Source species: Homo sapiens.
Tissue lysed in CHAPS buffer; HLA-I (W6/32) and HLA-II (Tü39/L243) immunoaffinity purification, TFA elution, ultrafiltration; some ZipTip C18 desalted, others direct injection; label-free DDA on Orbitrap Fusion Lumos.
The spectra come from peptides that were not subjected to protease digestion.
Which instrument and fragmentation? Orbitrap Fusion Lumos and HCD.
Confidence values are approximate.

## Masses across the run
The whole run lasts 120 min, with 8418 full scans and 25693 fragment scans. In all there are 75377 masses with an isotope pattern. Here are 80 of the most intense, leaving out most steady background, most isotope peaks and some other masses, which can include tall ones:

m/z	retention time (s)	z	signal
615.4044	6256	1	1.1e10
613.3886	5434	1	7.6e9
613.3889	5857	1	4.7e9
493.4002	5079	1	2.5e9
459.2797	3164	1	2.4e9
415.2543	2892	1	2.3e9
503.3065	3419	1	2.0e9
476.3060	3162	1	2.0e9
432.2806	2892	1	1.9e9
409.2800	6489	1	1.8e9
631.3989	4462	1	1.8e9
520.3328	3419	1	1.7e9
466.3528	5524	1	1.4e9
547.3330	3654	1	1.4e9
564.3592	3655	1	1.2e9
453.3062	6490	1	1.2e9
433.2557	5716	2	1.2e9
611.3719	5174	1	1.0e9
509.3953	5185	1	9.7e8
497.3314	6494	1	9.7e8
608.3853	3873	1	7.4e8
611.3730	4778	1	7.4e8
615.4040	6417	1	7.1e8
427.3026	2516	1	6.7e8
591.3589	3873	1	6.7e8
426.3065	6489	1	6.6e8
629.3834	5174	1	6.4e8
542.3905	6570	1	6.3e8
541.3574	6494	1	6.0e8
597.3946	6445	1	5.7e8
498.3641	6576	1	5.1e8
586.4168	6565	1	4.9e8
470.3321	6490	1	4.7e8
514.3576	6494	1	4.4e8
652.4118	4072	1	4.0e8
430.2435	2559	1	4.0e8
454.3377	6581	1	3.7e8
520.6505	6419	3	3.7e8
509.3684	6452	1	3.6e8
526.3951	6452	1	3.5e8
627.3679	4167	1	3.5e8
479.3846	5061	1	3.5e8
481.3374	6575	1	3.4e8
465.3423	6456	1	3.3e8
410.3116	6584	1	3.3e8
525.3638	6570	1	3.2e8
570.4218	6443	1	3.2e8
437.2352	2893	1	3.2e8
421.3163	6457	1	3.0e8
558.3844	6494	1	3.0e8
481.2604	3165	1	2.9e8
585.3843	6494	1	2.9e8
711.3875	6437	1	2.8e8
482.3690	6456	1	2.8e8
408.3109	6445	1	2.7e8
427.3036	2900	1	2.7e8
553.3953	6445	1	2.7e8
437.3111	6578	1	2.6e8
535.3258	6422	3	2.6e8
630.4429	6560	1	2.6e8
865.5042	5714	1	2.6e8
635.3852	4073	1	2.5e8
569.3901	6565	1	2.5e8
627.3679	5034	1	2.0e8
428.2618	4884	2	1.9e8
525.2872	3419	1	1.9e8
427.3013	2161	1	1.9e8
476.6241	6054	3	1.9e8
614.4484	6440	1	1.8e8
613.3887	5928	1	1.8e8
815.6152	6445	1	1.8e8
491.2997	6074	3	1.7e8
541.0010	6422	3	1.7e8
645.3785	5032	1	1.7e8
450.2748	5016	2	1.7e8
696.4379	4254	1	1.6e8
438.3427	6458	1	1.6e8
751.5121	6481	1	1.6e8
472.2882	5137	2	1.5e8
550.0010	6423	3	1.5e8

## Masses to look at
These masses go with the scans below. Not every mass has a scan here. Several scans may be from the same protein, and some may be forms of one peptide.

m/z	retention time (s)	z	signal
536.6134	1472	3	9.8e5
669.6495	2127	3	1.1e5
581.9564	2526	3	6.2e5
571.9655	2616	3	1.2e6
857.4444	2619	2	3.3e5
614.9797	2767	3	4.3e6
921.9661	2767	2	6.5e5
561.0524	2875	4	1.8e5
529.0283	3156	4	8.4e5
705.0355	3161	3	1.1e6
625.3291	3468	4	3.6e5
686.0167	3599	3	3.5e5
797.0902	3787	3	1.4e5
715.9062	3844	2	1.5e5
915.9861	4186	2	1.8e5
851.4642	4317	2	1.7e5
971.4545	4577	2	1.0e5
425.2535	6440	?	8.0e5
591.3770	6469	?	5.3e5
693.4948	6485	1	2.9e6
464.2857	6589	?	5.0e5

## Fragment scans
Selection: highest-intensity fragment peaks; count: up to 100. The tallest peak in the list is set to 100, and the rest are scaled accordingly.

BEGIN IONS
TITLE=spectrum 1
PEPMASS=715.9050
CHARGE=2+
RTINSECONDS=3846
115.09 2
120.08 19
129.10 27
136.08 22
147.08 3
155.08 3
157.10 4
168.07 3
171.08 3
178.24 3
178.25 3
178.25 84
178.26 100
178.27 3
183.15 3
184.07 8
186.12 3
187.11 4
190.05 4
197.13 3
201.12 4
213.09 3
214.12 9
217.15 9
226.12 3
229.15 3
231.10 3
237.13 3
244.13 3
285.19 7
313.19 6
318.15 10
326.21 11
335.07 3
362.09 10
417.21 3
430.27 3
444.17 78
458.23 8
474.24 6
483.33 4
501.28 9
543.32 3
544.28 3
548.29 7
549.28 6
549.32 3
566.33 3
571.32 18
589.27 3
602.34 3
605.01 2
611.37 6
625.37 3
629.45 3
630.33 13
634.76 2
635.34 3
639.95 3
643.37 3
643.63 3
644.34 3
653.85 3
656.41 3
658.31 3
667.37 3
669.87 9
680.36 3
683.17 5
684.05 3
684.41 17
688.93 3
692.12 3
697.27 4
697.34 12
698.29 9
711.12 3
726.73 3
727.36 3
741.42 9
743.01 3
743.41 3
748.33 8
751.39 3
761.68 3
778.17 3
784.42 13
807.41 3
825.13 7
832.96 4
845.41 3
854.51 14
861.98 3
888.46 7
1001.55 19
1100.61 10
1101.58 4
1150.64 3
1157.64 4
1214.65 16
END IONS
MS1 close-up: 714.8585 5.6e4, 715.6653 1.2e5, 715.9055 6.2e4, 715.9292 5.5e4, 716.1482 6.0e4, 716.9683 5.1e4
Peak assignments:
- y2 +VV, 217.15
- y5 +VGG, 430.27
- b5, 458.23
- b6 +I, 571.32
- b7 +I, 684.41
- b8 +G, 741.42
- b9 +L, 854.51
- b10 +M(ox), 1001.55
- b10^2+, 501.28
- b11 +V, 1100.61
- b12 +G, 1157.64
- b13 +G, 1214.65
- y4-18, 313.19
- b2-18, 184.07
- b7-17, 667.37
- a6, 543.32
- a7, 656.41
Rank 1: SNKGAIIGLM(ox)VGGVV 99%
From: Amyloid-beta precursor protein (APP, P05067)

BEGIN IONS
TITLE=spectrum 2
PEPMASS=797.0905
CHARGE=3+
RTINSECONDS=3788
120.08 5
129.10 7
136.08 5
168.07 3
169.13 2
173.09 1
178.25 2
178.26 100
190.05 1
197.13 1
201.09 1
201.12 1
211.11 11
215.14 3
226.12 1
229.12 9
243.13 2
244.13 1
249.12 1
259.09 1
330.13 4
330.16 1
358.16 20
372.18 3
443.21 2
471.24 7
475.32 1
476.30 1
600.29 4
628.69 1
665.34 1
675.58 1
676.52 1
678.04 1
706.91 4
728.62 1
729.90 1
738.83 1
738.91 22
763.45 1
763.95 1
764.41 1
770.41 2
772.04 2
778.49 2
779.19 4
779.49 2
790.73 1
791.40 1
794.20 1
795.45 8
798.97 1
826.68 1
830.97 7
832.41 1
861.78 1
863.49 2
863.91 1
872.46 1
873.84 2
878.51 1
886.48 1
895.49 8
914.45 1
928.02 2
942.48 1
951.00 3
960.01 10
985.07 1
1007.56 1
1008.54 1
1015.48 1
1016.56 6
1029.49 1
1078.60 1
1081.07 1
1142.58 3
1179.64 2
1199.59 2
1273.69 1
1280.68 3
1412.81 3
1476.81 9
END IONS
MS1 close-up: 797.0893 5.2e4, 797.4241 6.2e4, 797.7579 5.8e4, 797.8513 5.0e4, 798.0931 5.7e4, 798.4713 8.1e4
Peak assignments:
- y4, 475.32
- y8, 878.51
- y9 +E, 1007.56
- y10 +A, 1078.60
- y11 +T, 1179.64
- y12 +T, 1280.68
- y14 +PV, 1476.81
- y14^2+, 738.91
- y15^2+ +L, 795.45
- y16^2+ +A, 830.97
- y17^2+ +E, 895.49
- y18^2+ +E, 960.01
- y19^2+ +L, 1016.56
- y19^3+, 678.04
- y20^2+ +E, 1081.07
- b2 +(ac)-SV, 229.12
- b3 +E, 358.16
- b4 +L, 471.24
- b5 +E, 600.29
- y1-18, 129.10
- y14-64, 1412.81
- y14-64^2+, 706.91
- y14-18^2+, 729.90
- y15-64^2+, 763.45
- y16-64^2+, 798.97
- y17-64^2+, 863.49
- y17-18^2+, 886.48
- y18-64^2+, 928.02
- y18-18^2+, 951.00
- b2-18, 211.11
- a2, 201.12
- a3, 330.16
- EEA internal, 330.13
- ELE internal, 372.18
- LEEA internal, 443.21
- y15-64^2+ isotope, 763.95
Rank 1: (ac)-SVELEEALPVTTAEGM(ox)AKKVTK 99%
From: Histone H1.10 (H1-10, Q92522)

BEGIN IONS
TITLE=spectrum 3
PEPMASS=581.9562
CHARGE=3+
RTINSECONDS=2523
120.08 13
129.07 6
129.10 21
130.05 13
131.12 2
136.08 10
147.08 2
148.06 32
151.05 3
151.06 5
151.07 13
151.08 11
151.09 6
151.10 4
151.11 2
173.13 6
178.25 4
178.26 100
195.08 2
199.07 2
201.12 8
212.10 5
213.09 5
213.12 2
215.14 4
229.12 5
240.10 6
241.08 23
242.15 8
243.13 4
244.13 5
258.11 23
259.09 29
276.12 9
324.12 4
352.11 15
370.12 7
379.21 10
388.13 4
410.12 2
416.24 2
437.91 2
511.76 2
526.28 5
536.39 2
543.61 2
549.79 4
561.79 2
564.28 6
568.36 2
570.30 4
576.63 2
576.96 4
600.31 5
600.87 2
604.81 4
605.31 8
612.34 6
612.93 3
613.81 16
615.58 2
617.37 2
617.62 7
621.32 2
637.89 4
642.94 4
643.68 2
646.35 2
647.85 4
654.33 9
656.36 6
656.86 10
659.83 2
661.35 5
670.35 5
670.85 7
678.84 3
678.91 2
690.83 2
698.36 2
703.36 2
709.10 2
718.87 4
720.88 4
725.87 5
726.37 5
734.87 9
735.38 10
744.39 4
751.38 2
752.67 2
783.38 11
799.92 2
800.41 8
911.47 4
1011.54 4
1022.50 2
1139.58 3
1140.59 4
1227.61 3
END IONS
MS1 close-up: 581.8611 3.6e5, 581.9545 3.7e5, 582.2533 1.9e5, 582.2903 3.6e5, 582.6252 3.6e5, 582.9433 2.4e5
Peak assignments:
- y1 +E, 148.06
- y2 +Q, 276.12
- b2 +IQ, 242.15
- b3 +H, 379.21
- b4 +F, 526.28
- b5 +Q, 654.33
- b6 +E, 783.38
- b7 +K, 911.47
- b9 +VE, 1139.58
- b9^2+, 570.30
- b10^2+ +S, 613.81
- b11^2+ +L, 670.35
- b12^2+ +E, 734.87
- y1-18, 130.05
- y2-18, 258.11
- y2-17, 259.09
- y3-17, 388.13
- b10-18^2+, 604.81
- b11-18^2+, 661.35
- b12-18^2+, 725.87
- imm(F), 120.08
- b11^2+ isotope, 670.85
- b12-18^2+ isotope, 726.37
- b12^2+ isotope, 735.38
- b9 isotope, 1140.59
Rank 1: IQHFQEKVESLEQE 99%
From: Amyloid-beta precursor protein (APP, P05067)

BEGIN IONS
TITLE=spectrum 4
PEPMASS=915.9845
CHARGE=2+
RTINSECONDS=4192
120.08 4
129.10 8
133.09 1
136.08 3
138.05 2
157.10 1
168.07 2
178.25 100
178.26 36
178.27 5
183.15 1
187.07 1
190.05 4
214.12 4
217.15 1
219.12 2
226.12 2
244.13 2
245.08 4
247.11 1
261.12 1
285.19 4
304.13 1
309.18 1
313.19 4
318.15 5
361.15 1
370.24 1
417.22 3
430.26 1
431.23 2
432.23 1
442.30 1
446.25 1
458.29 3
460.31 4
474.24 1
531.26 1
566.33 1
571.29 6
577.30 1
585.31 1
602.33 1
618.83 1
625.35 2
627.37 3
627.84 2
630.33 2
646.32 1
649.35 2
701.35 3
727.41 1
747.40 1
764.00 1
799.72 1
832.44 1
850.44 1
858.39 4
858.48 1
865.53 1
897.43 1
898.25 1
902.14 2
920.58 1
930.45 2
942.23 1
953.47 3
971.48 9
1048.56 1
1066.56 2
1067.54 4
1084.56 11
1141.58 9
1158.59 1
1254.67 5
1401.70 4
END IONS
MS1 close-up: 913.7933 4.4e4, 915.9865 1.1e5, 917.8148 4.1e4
Relative to scan 1, this peptide measures about 400.16 Da heavier. Shared peaks include scan 1's y2 and y5. Moved by the same mass: scan 1's b5 to 858.39 (b9 here), b6 to 971.48 (b10 here), b7 to 1084.56 (b11 here), b8 to 1141.58 (b12 here), b9 to 1254.67 (b13 here).
Peak assignments:
- y2 +VV, 217.15
- y5 +VGG, 430.26
- y6 +M(ox), 577.30
- y8 +GL, 747.40
- b2 +ED, 245.08
- b9, 858.39
- b10 +I, 971.48
- b11 +I, 1084.56
- b12 +G, 1141.58
- b12^2+, 571.29
- b13 +L, 1254.67
- b13^2+, 627.84
- b14 +M(ox), 1401.70
- b14^2+, 701.35
- y4-18, 313.19
- b10-18, 953.47
- b11-18, 1066.56
- b11-17, 1067.54
- b13-18^2+, 618.83
- VGG internal, 214.12
- VGS-18 internal, 226.12
- VGS internal, 244.13
- M(ox)VG internal, 304.13
- GLM(ox) internal, 318.15
- M(ox)VGG internal, 361.15
- KGAI internal, 370.24
- GLM(ox)V internal, 417.22
- IGLM(ox) internal, 431.23
Rank 1: EDVGSNKGAIIGLM(ox)VGGVV 90%
From: Amyloid-beta precursor protein (APP, P05067)

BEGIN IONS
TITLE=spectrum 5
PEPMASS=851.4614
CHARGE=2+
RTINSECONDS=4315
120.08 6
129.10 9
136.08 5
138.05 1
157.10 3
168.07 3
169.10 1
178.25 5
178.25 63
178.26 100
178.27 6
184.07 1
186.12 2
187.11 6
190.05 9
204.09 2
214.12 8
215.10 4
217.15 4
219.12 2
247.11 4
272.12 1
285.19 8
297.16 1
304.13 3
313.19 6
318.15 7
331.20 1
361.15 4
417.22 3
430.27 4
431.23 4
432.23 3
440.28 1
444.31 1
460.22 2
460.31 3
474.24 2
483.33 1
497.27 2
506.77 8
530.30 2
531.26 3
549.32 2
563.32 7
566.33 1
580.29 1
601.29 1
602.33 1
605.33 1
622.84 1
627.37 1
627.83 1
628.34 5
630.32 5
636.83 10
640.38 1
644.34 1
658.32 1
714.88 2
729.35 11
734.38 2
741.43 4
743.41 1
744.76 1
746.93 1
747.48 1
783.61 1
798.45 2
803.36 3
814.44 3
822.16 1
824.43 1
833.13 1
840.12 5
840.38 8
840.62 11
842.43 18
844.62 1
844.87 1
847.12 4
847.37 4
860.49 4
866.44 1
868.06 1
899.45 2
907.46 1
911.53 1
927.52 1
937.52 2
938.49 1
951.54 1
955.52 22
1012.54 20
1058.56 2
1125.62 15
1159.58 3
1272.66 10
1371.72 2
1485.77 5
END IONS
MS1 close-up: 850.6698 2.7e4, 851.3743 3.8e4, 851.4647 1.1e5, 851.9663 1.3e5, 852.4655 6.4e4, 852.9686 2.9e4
Compared with scan 4, the neutral mass is about 129.05 Da lighter. The peaks in common include that scan's y2 and y5. Moved by the same mass, divided by the ion's charge: scan 4's b9 to 729.35 (b8 here), b10 to 842.43 (b9 here), b11 to 955.52 (b10 here), b12 to 1012.54 (b11 here), b12^2+ to 506.77 (b11^2+ here).
Peak assignments:
- y2 +VV, 217.15
- y4 +GG, 331.20
- y5 +V, 430.27
- y9, 860.49
- b2 +DV, 215.10
- b3 +G, 272.12
- b6 +SNK, 601.29
- b7 +G, 658.32
- b8 +A, 729.35
- b9 +I, 842.43
- b10 +I, 955.52
- b11 +G, 1012.54
- b11^2+, 506.77
- b12 +L, 1125.62
- b12^2+, 563.32
- b13 +M(ox), 1272.66
- b13^2+, 636.83
- b14 +V, 1371.72
- b15^2+ +G, 714.88
- b16 +G, 1485.77
- y4-18, 313.19
- b9-18, 824.43
- b10-18, 937.52
- b10-17, 938.49
- b13-18^2+, 627.83
- b16-18^2+, 734.38
- a2, 187.11
- a7, 630.32
- a9, 814.44
- a10, 927.52
- VGG internal, 214.12
- M(ox)VG internal, 304.13
- GLM(ox) internal, 318.15
- M(ox)VGG internal, 361.15
- GLM(ox)V internal, 417.22
- IGLM(ox) internal, 431.23
Rank 1: DVGSNKGAIIGLM(ox)VGGVV 99%
From: Amyloid-beta precursor protein (APP, P05067)

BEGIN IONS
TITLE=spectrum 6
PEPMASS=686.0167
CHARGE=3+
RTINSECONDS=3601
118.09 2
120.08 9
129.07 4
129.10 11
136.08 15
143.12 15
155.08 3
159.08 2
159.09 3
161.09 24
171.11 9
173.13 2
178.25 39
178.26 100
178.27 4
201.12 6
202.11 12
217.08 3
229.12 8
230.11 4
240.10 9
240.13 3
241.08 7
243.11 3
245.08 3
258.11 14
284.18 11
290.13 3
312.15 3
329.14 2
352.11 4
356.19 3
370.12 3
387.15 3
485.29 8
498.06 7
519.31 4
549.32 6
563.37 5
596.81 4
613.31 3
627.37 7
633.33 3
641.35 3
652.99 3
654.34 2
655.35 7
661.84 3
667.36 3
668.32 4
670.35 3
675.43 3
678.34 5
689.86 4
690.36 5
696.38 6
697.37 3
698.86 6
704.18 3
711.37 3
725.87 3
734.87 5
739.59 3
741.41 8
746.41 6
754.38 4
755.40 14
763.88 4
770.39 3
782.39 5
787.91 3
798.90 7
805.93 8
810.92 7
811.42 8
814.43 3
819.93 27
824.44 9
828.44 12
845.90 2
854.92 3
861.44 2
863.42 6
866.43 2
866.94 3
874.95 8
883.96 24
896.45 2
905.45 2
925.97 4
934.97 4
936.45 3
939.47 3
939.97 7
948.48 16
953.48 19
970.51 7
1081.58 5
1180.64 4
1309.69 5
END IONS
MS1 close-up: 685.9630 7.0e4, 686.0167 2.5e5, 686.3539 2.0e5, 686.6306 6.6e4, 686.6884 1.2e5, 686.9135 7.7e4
Peak assignments:
- y2 +AA, 161.09
- y3 +E, 290.13
- b2 +AV, 171.11
- b5 +IQH, 549.32
- b6 +F, 696.38
- b7 +Q, 824.44
- b8 +E, 953.48
- b9 +K, 1081.58
- b10 +V, 1180.64
- b11 +E, 1309.69
- b11^2+, 655.35
- b12^2+ +S, 698.86
- b13^2+ +L, 755.40
- b14^2+ +E, 819.93
- b15^2+ +Q, 883.96
- b16^2+ +E, 948.48
- b8-17, 936.45
- b12-18^2+, 689.86
- b13-18^2+, 746.41
- b14-18^2+, 810.92
- b14-17^2+, 811.42
- b15-18^2+, 874.95
- b16-18^2+, 939.47
- b16-17^2+, 939.97
- a2, 143.12
- QEA internal, 329.14
- EQE internal, 387.15
- imm(F), 120.08
- b12-18^2+ isotope, 690.36
Rank 1: AVIQHFQEKVESLEQEAA 99%
From: Amyloid-beta precursor protein (APP, P05067)

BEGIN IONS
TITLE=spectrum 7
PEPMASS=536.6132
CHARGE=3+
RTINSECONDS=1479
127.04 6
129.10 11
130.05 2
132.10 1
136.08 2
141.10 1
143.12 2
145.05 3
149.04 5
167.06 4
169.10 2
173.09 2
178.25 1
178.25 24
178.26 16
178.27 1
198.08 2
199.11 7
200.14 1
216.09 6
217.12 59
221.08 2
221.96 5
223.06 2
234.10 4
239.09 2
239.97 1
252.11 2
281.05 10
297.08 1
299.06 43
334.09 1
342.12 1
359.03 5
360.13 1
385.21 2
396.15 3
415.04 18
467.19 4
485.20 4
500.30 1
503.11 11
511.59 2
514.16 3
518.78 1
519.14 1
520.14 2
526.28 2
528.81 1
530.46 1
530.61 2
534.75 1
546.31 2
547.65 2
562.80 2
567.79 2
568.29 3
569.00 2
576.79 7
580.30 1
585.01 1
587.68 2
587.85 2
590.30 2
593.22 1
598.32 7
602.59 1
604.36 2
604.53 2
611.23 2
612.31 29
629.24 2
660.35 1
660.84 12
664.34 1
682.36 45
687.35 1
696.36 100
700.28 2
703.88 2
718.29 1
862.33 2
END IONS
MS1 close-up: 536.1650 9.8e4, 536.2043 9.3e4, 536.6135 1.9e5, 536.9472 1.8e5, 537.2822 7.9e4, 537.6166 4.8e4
Peak assignments:
- y2 +PT, 217.12
- y4 +PA, 385.21
- b12^2+, 526.28
- b13^2+ +T, 576.79
- b14^2+ +A, 612.31
- b15^2+ +P, 660.84
- b16^2+ +A, 696.36
- y2-18, 199.11
- b13-18^2+, 567.79
- b16-18^2+, 687.35
- parent-18^3+, 530.61
- AP-28 internal, 141.10
- AP internal, 169.10
- AT internal, 173.09
- b13-18^2+ isotope, 568.29
Rank 1: GGGERRGAPAAATAPAPT 90%
From: Histone H1.10 (H1-10, Q92522)

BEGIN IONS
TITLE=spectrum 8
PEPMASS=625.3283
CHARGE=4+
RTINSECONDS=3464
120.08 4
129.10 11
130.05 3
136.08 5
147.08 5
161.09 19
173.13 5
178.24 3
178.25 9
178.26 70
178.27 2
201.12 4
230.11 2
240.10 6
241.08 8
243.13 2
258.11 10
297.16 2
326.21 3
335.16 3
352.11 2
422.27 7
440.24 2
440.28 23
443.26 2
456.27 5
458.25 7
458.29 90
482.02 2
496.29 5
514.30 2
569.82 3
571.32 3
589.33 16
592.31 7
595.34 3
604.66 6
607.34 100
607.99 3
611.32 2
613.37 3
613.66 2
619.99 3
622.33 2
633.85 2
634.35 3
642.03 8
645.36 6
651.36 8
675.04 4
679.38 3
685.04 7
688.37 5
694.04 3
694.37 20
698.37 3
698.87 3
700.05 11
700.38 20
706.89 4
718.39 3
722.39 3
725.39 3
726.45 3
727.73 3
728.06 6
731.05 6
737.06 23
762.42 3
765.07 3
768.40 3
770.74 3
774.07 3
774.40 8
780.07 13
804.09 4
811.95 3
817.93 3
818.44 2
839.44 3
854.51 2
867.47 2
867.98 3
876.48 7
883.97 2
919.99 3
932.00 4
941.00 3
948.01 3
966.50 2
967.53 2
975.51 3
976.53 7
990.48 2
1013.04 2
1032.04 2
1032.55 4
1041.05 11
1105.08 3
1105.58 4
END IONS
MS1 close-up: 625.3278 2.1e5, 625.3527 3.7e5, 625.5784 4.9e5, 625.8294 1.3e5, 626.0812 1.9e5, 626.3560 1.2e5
Relative to scan 6, this peptide measures about 442.26 Da heavier. Recurring here: scan 6's y2. Shifted by that mass, divided by the ion's charge: scan 6's b2 to 613.37 (b6 here), b11^2+ to 876.48 (b15^2+ here), b12^2+ to 919.99 (b16^2+ here), b13^2+ to 976.53 (b17^2+ here), b14^2+ to 1041.05 (b18^2+ here).
Peak assignments:
- y2 +AA, 161.09
- b4, 443.26
- b5 +A, 514.30
- b6 +V, 613.37
- b7 +I, 726.45
- b8 +Q, 854.51
- b9^2+ +H, 496.29
- b10^2+ +F, 569.82
- b11^2+ +Q, 633.85
- b12^2+ +E, 698.37
- b13^2+ +K, 762.42
- b14^2+ +V, 811.95
- b15^2+ +E, 876.48
- b16^2+ +S, 919.99
- b16^3+, 613.66
- b17^2+ +L, 976.53
- b17^3+, 651.36
- b18^2+ +E, 1041.05
- b18^3+, 694.37
- b19^2+ +Q, 1105.08
- b19^3+, 737.06
- b20^3+ +E, 780.07
- b3-18, 297.16
- b15-18^2+, 867.47
- b17-18^2+, 967.53
- b18-18^2+, 1032.04
- b18-17^2+, 1032.55
- imm(F), 120.08
- b11^2+ isotope, 634.35
- b12^2+ isotope, 698.87
- b15-18^2+ isotope, 867.98
- b19^2+ isotope, 1105.58
Rank 1: ADKKAVIQHFQEKVESLEQEAA 99%
From: Amyloid-beta precursor protein (APP, P05067)

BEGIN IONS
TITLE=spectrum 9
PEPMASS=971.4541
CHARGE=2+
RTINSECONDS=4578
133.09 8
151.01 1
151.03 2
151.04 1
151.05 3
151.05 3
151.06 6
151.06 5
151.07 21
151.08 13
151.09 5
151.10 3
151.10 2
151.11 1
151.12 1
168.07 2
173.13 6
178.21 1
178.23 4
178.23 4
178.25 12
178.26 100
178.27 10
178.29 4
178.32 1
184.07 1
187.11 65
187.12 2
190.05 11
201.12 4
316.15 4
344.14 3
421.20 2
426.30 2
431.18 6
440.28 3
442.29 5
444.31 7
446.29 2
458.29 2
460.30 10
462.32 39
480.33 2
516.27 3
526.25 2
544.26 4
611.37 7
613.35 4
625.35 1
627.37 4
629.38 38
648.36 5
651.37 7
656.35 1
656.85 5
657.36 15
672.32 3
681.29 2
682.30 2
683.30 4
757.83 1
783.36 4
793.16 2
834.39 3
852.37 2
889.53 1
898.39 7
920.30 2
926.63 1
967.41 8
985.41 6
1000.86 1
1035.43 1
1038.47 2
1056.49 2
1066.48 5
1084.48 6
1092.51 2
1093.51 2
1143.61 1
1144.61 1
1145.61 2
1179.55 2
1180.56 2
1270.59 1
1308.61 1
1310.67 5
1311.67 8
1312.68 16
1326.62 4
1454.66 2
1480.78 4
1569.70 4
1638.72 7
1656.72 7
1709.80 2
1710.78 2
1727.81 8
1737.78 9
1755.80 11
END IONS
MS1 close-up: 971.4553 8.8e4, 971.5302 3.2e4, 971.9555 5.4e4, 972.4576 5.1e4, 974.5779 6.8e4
Peak assignments:
- y2 +PA, 187.11
- y12, 1270.59
- b2 +SL, 201.12
- b3 +D, 316.15
- b4 +D, 431.18
- b5 +L, 544.26
- b6 +Q, 672.32
- b9 +PWH, 1092.51
- b10 +S, 1179.55
- b11 +F, 1326.62
- b13 +GA, 1454.66
- b14 +D, 1569.70
- b15 +S, 1656.72
- b16 +V, 1755.80
- b5-18, 526.25
- b11-18, 1308.61
- b15-18, 1638.72
- b16-18, 1737.78
- a2, 173.13
- a5, 516.27
- a16, 1727.81
- LDD internal, 344.14
- PWH internal, 421.20
- b9 isotope, 1093.51
- b10 isotope, 1180.56
Rank 1: SLDDLQPWHSFGADSVPA 99%
From: Amyloid-beta precursor protein (APP, P05067)

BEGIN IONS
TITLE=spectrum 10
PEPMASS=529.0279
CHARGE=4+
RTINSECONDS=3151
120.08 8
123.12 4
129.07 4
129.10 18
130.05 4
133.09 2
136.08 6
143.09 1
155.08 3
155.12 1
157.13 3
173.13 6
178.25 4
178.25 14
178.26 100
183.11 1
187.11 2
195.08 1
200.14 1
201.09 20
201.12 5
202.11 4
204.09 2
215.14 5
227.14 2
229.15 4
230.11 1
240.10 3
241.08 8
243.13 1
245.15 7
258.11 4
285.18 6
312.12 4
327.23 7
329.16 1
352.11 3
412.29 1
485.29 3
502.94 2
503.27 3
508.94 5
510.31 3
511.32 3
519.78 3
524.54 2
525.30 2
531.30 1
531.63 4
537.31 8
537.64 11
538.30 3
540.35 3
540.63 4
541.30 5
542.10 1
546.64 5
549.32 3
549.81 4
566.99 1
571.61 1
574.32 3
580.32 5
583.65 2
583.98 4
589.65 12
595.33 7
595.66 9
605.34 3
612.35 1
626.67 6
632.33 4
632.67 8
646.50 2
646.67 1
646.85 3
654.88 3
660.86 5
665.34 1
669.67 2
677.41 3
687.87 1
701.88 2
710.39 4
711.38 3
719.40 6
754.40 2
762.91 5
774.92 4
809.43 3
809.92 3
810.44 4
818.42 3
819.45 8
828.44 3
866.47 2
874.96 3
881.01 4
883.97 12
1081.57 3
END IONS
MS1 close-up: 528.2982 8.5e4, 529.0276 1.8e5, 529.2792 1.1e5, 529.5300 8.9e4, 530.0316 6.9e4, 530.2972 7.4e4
Peak assignments:
- b2 +KA, 200.14
- b4 +VI, 412.29
- b5 +Q, 540.35
- b6 +H, 677.41
- b9 +FQE, 1081.57
- b9^2+, 541.30
- b10^2+ +K, 605.34
- b11^2+ +V, 654.88
- b12^2+ +E, 719.40
- b13^2+ +S, 762.91
- b13^3+, 508.94
- b14^2+ +L, 819.45
- b14^3+, 546.64
- b15^2+ +E, 883.97
- b15^3+, 589.65
- b16^3+ +Q, 632.33
- y2-18, 201.09
- b2-17, 183.11
- b12-18^2+, 710.39
- b13-17^2+, 754.40
- b14-18^2+, 810.44
- b15-18^2+, 874.96
- imm(F), 120.08
- b16^3+ isotope, 632.67
Rank 1: KAVIQHFQEKVESLEQEA 99%
From: Amyloid-beta precursor protein (APP, P05067)

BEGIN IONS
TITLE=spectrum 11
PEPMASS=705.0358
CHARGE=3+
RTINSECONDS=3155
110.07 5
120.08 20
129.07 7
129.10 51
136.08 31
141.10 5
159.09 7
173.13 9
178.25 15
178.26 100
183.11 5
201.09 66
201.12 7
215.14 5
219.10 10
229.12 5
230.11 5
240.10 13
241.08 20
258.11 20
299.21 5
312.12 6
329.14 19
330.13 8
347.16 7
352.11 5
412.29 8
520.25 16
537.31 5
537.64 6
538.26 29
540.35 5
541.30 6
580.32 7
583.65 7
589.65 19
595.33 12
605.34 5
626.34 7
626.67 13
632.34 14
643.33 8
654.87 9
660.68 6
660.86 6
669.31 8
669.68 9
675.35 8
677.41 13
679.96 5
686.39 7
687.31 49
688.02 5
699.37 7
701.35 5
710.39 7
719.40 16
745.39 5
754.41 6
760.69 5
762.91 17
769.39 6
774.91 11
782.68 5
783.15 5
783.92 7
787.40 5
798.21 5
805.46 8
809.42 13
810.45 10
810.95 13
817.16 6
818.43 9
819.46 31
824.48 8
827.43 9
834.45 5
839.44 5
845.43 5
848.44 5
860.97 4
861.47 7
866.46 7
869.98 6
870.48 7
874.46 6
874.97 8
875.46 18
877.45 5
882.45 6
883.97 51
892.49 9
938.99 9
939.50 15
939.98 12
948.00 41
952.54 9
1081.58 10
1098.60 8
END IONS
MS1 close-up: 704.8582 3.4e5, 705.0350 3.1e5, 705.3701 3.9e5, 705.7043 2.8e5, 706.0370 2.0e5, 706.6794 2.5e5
The same neutral mass as scan 10, in a different charge state and at about the same time. The peaks in common include that scan's b9, b9^2+, b10^2+, b11^2+, b12^2+, b13^2+, b14^2+ and b15^2+.
Peak assignments:
- y2 +EA, 219.10
- y3 +Q, 347.16
- b3 +KAV, 299.21
- b4 +I, 412.29
- b5 +Q, 540.35
- b6 +H, 677.41
- b7 +F, 824.48
- b8 +Q, 952.54
- b9 +E, 1081.58
- b9^2+, 541.30
- b10^2+ +K, 605.34
- b11^2+ +V, 654.87
- b12^2+ +E, 719.40
- b13^2+ +S, 762.91
- b14^2+ +L, 819.46
- b15^2+ +E, 883.97
- b16^2+ +Q, 948.00
- y2-18, 201.09
- y3-18, 329.14
- y3-17, 330.13
- b2-17, 183.11
- b3-18^2+, 141.10
- b12-18^2+, 710.39
- b14-18^2+, 810.45
- b15-18^2+, 874.97
- b15-17^2+, 875.46
- b16-18^2+, 938.99
- imm(H), 110.07
- imm(F), 120.08
- b14-18^2+ isotope, 810.95
- b16-18^2+ isotope, 939.50
Rank 1: KAVIQHFQEKVESLEQEA 99%
From: Amyloid-beta precursor protein (APP, P05067)

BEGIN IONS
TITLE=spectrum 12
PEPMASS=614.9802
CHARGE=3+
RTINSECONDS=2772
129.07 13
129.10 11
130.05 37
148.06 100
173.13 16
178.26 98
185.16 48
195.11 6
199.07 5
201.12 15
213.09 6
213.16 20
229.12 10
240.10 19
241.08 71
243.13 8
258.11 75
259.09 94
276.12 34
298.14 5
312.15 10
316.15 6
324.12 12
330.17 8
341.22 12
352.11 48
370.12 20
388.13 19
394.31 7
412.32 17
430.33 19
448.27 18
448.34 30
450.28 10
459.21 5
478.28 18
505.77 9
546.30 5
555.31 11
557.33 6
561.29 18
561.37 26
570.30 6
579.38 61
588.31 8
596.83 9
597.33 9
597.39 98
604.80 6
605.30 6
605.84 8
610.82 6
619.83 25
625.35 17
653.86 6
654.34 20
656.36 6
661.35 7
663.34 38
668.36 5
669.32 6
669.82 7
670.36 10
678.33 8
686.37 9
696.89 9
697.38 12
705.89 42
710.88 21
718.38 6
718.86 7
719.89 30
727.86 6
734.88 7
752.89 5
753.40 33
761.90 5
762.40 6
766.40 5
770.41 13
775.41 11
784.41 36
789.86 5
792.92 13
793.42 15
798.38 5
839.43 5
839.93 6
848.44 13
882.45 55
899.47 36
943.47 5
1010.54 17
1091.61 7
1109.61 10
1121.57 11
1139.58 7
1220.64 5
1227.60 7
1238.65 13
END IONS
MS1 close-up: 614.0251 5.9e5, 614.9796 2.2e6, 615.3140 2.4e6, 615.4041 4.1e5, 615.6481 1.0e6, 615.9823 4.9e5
Relative to scan 3, this peptide measures about 99.07 Da heavier. Shared peaks include that scan's y1 and y2. Moved by the same mass: that scan's b2 to 341.22 (b3 here), b3 to 478.28 (b4 here), b4 to 625.35 (b5 here), b5 to 753.40 (b6 here), b6 to 882.45 (b7 here).
Peak assignments:
- y1 +E, 148.06
- y2 +Q, 276.12
- b2 +VI, 213.16
- b3 +Q, 341.22
- b4 +H, 478.28
- b5 +F, 625.35
- b6 +Q, 753.40
- b7 +E, 882.45
- b8 +K, 1010.54
- b8^2+, 505.77
- b9 +V, 1109.61
- b9^2+, 555.31
- b10 +E, 1238.65
- b10^2+, 619.83
- b11^2+ +S, 663.34
- b12^2+ +L, 719.89
- b13^2+ +E, 784.41
- b14^2+ +Q, 848.44
- y1-18, 130.05
- y2-18, 258.11
- y2-17, 259.09
- y3-17, 388.13
- y8-18, 943.47
- b9-18, 1091.61
- b9-18^2+, 546.30
- b10-18, 1220.64
- b10-18^2+, 610.82
- b11-18^2+, 654.34
- b12-18^2+, 710.88
- b13-18^2+, 775.41
- b14-18^2+, 839.43
- a2, 185.16
- a4, 450.28
- SL-28 internal, 173.13
- SL internal, 201.12
- VE internal, 229.12
- LE internal, 243.13
- VES-18 internal, 298.14
- ESL-18 internal, 312.15
- VES internal, 316.15
- ESL internal, 330.17
- ESLE internal, 459.21
- b14-18^2+ isotope, 839.93
Rank 1: VIQHFQEKVESLEQE 99%
From: Amyloid-beta precursor protein (APP, P05067)

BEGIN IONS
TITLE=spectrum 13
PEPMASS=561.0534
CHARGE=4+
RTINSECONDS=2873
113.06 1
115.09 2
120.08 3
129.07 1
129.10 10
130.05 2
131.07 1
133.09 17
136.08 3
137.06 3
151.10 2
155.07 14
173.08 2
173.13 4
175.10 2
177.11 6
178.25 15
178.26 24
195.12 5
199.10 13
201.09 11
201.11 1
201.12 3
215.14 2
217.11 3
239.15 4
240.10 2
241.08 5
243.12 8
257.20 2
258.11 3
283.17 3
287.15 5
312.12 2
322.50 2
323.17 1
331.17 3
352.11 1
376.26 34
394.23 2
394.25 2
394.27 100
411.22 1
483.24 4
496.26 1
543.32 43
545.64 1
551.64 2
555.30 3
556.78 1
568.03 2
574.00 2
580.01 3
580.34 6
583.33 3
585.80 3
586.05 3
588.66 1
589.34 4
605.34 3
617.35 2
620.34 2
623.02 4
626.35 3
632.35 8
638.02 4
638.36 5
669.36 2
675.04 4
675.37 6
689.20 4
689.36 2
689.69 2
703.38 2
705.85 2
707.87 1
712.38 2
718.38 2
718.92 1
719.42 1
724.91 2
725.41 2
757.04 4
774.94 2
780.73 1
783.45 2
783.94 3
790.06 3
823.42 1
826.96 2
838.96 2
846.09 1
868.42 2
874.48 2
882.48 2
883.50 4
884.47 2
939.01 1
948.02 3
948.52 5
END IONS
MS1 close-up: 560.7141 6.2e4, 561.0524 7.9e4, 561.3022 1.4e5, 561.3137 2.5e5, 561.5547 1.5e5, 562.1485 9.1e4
Compared with scan 11, this peptide measures about 128.10 Da heavier. Shifted by that mass, divided by the ion's charge: that scan's b9^2+ to 605.34 (b10^2+ here), b11^2+ to 718.92 (b12^2+ here), b12^2+ to 783.45 (b13^2+ here), b13^2+ to 826.96 (b14^2+ here), b14^2+ to 883.50 (b15^2+ here).
Peak assignments:
- b2 +KK, 257.20
- b2^2+, 129.10
- b10^2+, 605.34
- b12^2+ +KV, 718.92
- b13^2+ +E, 783.45
- b14^2+ +S, 826.96
- b14^3+, 551.64
- b15^2+ +L, 883.50
- b15^3+, 589.34
- b16^2+ +E, 948.02
- b16^3+, 632.35
- b17^3+ +Q, 675.04
- y2-18, 201.09
- b7-18^2+, 394.25
- b16-18^2+, 939.01
- imm(F), 120.08
- b17^3+ isotope, 675.37
- b12^2+ isotope, 719.42
- b13^2+ isotope, 783.94
- b16^2+ isotope, 948.52
Rank 1: KKAVIQHFQEKVESLEQEA 90%
From: Amyloid-beta precursor protein (APP, P05067)

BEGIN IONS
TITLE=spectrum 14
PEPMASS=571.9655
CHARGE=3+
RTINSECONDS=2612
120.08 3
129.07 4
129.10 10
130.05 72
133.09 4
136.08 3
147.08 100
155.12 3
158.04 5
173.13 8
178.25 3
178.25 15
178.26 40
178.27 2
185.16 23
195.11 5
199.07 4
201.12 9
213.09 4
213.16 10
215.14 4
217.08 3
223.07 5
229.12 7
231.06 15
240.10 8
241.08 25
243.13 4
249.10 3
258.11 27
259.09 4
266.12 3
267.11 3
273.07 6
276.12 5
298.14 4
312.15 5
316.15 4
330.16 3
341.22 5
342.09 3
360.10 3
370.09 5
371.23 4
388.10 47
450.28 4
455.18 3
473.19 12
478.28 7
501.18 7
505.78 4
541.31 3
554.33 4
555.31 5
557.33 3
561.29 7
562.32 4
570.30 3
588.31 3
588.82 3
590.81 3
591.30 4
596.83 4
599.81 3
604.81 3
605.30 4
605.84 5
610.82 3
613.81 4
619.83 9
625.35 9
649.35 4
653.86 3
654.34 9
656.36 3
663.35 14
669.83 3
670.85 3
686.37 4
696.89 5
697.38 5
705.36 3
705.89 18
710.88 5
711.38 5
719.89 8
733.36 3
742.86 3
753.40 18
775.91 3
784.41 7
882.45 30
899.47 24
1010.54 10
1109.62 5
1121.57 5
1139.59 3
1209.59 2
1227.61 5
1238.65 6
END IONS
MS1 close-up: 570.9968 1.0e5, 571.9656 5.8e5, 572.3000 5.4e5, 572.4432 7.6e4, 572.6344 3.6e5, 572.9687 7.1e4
Relative to scan 12, the neutral mass is about 129.04 Da lighter. Recurring here: scan 12's b8^2+, b9, b9^2+, b10, b10^2+, b11^2+, b12^2+ and b13^2+. Moved by the same mass: that scan's y2 to 147.08 (y1 here).
Peak assignments:
- y1 +Q, 147.08
- y2 +E, 276.12
- b2 +VI, 213.16
- b3 +Q, 341.22
- b4 +H, 478.28
- b5 +F, 625.35
- b6 +Q, 753.40
- b7 +E, 882.45
- b8 +K, 1010.54
- b8^2+, 505.78
- b9 +V, 1109.62
- b9^2+, 555.31
- b10 +E, 1238.65
- b10^2+, 619.83
- b11^2+ +S, 663.35
- b12^2+ +L, 719.89
- b13^2+ +E, 784.41
- y1-18, 129.07
- y1-17, 130.05
- y2-18, 258.11
- y2-17, 259.09
- y12-17^2+, 742.86
- b10-18^2+, 610.82
- b11-18^2+, 654.34
- b12-18^2+, 710.88
- b12-17^2+, 711.38
- a2, 185.16
- a4, 450.28
- SL-28 internal, 173.13
- ES-18 internal, 199.07
- SL internal, 201.12
- LE-28 internal, 215.14
- ES internal, 217.08
- VE internal, 229.12
- LE internal, 243.13
- QH internal, 266.12
- VES-18 internal, 298.14
- ESL-18 internal, 312.15
- VES internal, 316.15
- ESL internal, 330.16
- imm(F), 120.08
Rank 1: VIQHFQEKVESLEQ 99%
From: Amyloid-beta precursor protein (APP, P05067)

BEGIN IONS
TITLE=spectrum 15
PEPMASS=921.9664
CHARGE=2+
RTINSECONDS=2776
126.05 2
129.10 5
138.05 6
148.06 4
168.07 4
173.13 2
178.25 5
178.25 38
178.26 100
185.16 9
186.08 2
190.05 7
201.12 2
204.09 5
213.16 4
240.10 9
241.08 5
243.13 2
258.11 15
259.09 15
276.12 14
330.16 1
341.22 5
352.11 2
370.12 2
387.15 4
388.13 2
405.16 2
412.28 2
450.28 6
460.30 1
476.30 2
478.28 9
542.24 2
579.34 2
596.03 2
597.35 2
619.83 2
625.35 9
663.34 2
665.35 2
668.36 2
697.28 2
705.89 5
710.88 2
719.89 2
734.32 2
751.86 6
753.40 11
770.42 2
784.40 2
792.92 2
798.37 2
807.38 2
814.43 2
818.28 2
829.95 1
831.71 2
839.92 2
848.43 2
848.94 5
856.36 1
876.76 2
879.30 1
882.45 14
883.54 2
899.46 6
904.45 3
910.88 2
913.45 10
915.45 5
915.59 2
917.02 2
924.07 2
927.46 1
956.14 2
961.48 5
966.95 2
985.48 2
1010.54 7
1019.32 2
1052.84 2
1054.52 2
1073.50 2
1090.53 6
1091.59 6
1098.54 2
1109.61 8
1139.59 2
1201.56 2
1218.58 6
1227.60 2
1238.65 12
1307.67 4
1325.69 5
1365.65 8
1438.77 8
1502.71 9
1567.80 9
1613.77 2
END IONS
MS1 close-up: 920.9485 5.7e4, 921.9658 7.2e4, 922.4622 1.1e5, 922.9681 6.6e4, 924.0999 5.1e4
Same neutral mass as scan 12, in a different charge state and at about the same time. The peaks in common include that scan's b10, b10^2+, b11^2+, b12^2+, b13^2+, b14^2+, y1 and y2.
Peak assignments:
- y1 +E, 148.06
- y2 +Q, 276.12
- y3 +E, 405.16
- y6 +ESL, 734.32
- y8 +KV, 961.48
- y9 +E, 1090.53
- y10 +Q, 1218.58
- y11 +F, 1365.65
- y12 +H, 1502.71
- y12^2+, 751.86
- b2 +VI, 213.16
- b3 +Q, 341.22
- b4 +H, 478.28
- b5 +F, 625.35
- b6 +Q, 753.40
- b7 +E, 882.45
- b8 +K, 1010.54
- b9 +V, 1109.61
- b10 +E, 1238.65
- b10^2+, 619.83
- b11 +S, 1325.69
- b11^2+, 663.34
- b12 +L, 1438.77
- b12^2+, 719.89
- b13 +E, 1567.80
- b13^2+, 784.40
- b14^2+ +Q, 848.43
- y2-18, 258.11
- y2-17, 259.09
- y3-18, 387.15
- y3-17, 388.13
- y9-17, 1073.50
- y10-17, 1201.56
- y13-17^2+, 807.38
- b9-18, 1091.59
- b11-18, 1307.67
- b12-18^2+, 710.88
- b14-17^2+, 839.92
- a2, 185.16
- a4, 450.28
- a5, 597.35
- parent-17^2+, 913.45
- SL-28 internal, 173.13
- SL internal, 201.12
- LE internal, 243.13
- ESL internal, 330.16
- HFQE internal, 542.24
Rank 1: VIQHFQEKVESLEQE 99%
From: Amyloid-beta precursor protein (APP, P05067)

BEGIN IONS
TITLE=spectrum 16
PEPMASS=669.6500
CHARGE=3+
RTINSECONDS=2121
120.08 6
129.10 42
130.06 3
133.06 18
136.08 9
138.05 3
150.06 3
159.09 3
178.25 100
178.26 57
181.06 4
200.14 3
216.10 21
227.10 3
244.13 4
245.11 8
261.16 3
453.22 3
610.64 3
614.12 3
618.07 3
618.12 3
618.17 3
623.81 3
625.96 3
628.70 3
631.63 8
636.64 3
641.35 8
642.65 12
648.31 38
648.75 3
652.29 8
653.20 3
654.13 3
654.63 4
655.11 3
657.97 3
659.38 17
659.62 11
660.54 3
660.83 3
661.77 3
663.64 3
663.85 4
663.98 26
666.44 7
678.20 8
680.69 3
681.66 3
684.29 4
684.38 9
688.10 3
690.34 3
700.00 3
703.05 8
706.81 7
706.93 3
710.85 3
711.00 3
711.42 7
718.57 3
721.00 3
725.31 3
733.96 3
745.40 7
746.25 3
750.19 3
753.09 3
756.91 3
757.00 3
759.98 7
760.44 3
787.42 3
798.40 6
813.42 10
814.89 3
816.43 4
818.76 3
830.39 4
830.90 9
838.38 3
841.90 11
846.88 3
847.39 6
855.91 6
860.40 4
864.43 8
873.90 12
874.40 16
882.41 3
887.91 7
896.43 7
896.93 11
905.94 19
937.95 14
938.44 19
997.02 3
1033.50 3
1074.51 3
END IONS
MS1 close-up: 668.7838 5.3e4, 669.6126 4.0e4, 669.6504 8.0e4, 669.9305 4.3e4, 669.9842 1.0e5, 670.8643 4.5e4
Peak assignments:
- y1 +N, 133.06
- y2 +K, 261.16
- y6, 745.40
- y7 +A, 816.43
- y9 +EE, 1074.51
- y13^2+, 846.88
- y14^2+ +V, 896.43
- b2 +SQ, 216.10
- b13^2+, 838.38
- b14^2+ +A, 873.90
- b15^2+ +K, 937.95
- y2-17, 244.13
- y13-64^2+, 814.89
- y14-64^2+, 864.43
- y14-17^2+, 887.91
- parent-64^3+, 648.31
- parent-18^3+, 663.64
- parent-17^3+, 663.98
- imm(W), 159.09
- b14^2+ isotope, 874.40
- y14^2+ isotope, 896.93
- b15^2+ isotope, 938.44
Rank 1: SQVM(ox)REWEEAERQAKN 98%
From: Amyloid-beta precursor protein (APP, P05067)

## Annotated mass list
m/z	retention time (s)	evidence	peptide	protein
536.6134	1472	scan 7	GGGERRGAPAAATAPAPT	H1-10
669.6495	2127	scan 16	SQVM(ox)REWEEAERQAKN	APP
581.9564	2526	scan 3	IQHFQEKVESLEQE	APP
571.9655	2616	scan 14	VIQHFQEKVESLEQ	APP
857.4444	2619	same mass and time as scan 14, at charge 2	VIQHFQEKVESLEQ	APP
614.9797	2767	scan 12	VIQHFQEKVESLEQE	APP
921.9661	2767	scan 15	VIQHFQEKVESLEQE	APP
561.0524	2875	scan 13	KKAVIQHFQEKVESLEQEA	APP
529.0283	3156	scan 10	KAVIQHFQEKVESLEQEA	APP
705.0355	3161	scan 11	KAVIQHFQEKVESLEQEA	APP
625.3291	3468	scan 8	ADKKAVIQHFQEKVESLEQEAA	APP
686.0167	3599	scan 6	AVIQHFQEKVESLEQEAA	APP
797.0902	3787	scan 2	(ac)-SVELEEALPVTTAEGM(ox)AKKVTK	H1-10
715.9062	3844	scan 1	SNKGAIIGLM(ox)VGGVV	APP
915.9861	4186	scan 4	EDVGSNKGAIIGLM(ox)VGGVV	APP
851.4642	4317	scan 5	DVGSNKGAIIGLM(ox)VGGVV	APP
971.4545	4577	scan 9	SLDDLQPWHSFGADSVPA	APP
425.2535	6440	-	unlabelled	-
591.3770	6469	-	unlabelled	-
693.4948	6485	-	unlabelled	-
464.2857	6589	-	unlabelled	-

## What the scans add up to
- Scans 1, 3, 4, 5, 6, 8, 9, 10, 11, 12, 13, 14, 15 and 16: 12 peptides of Amyloid-beta precursor protein (APP, P05067). These scans cover residues 407-422, 426-447, 614-631 and 693-711 of its 770 residues.
- Scans 2 and 7: 2 peptides of Histone H1.10 (H1-10, Q92522). These scans cover residues 2-23 and 123-140 of its 213 residues.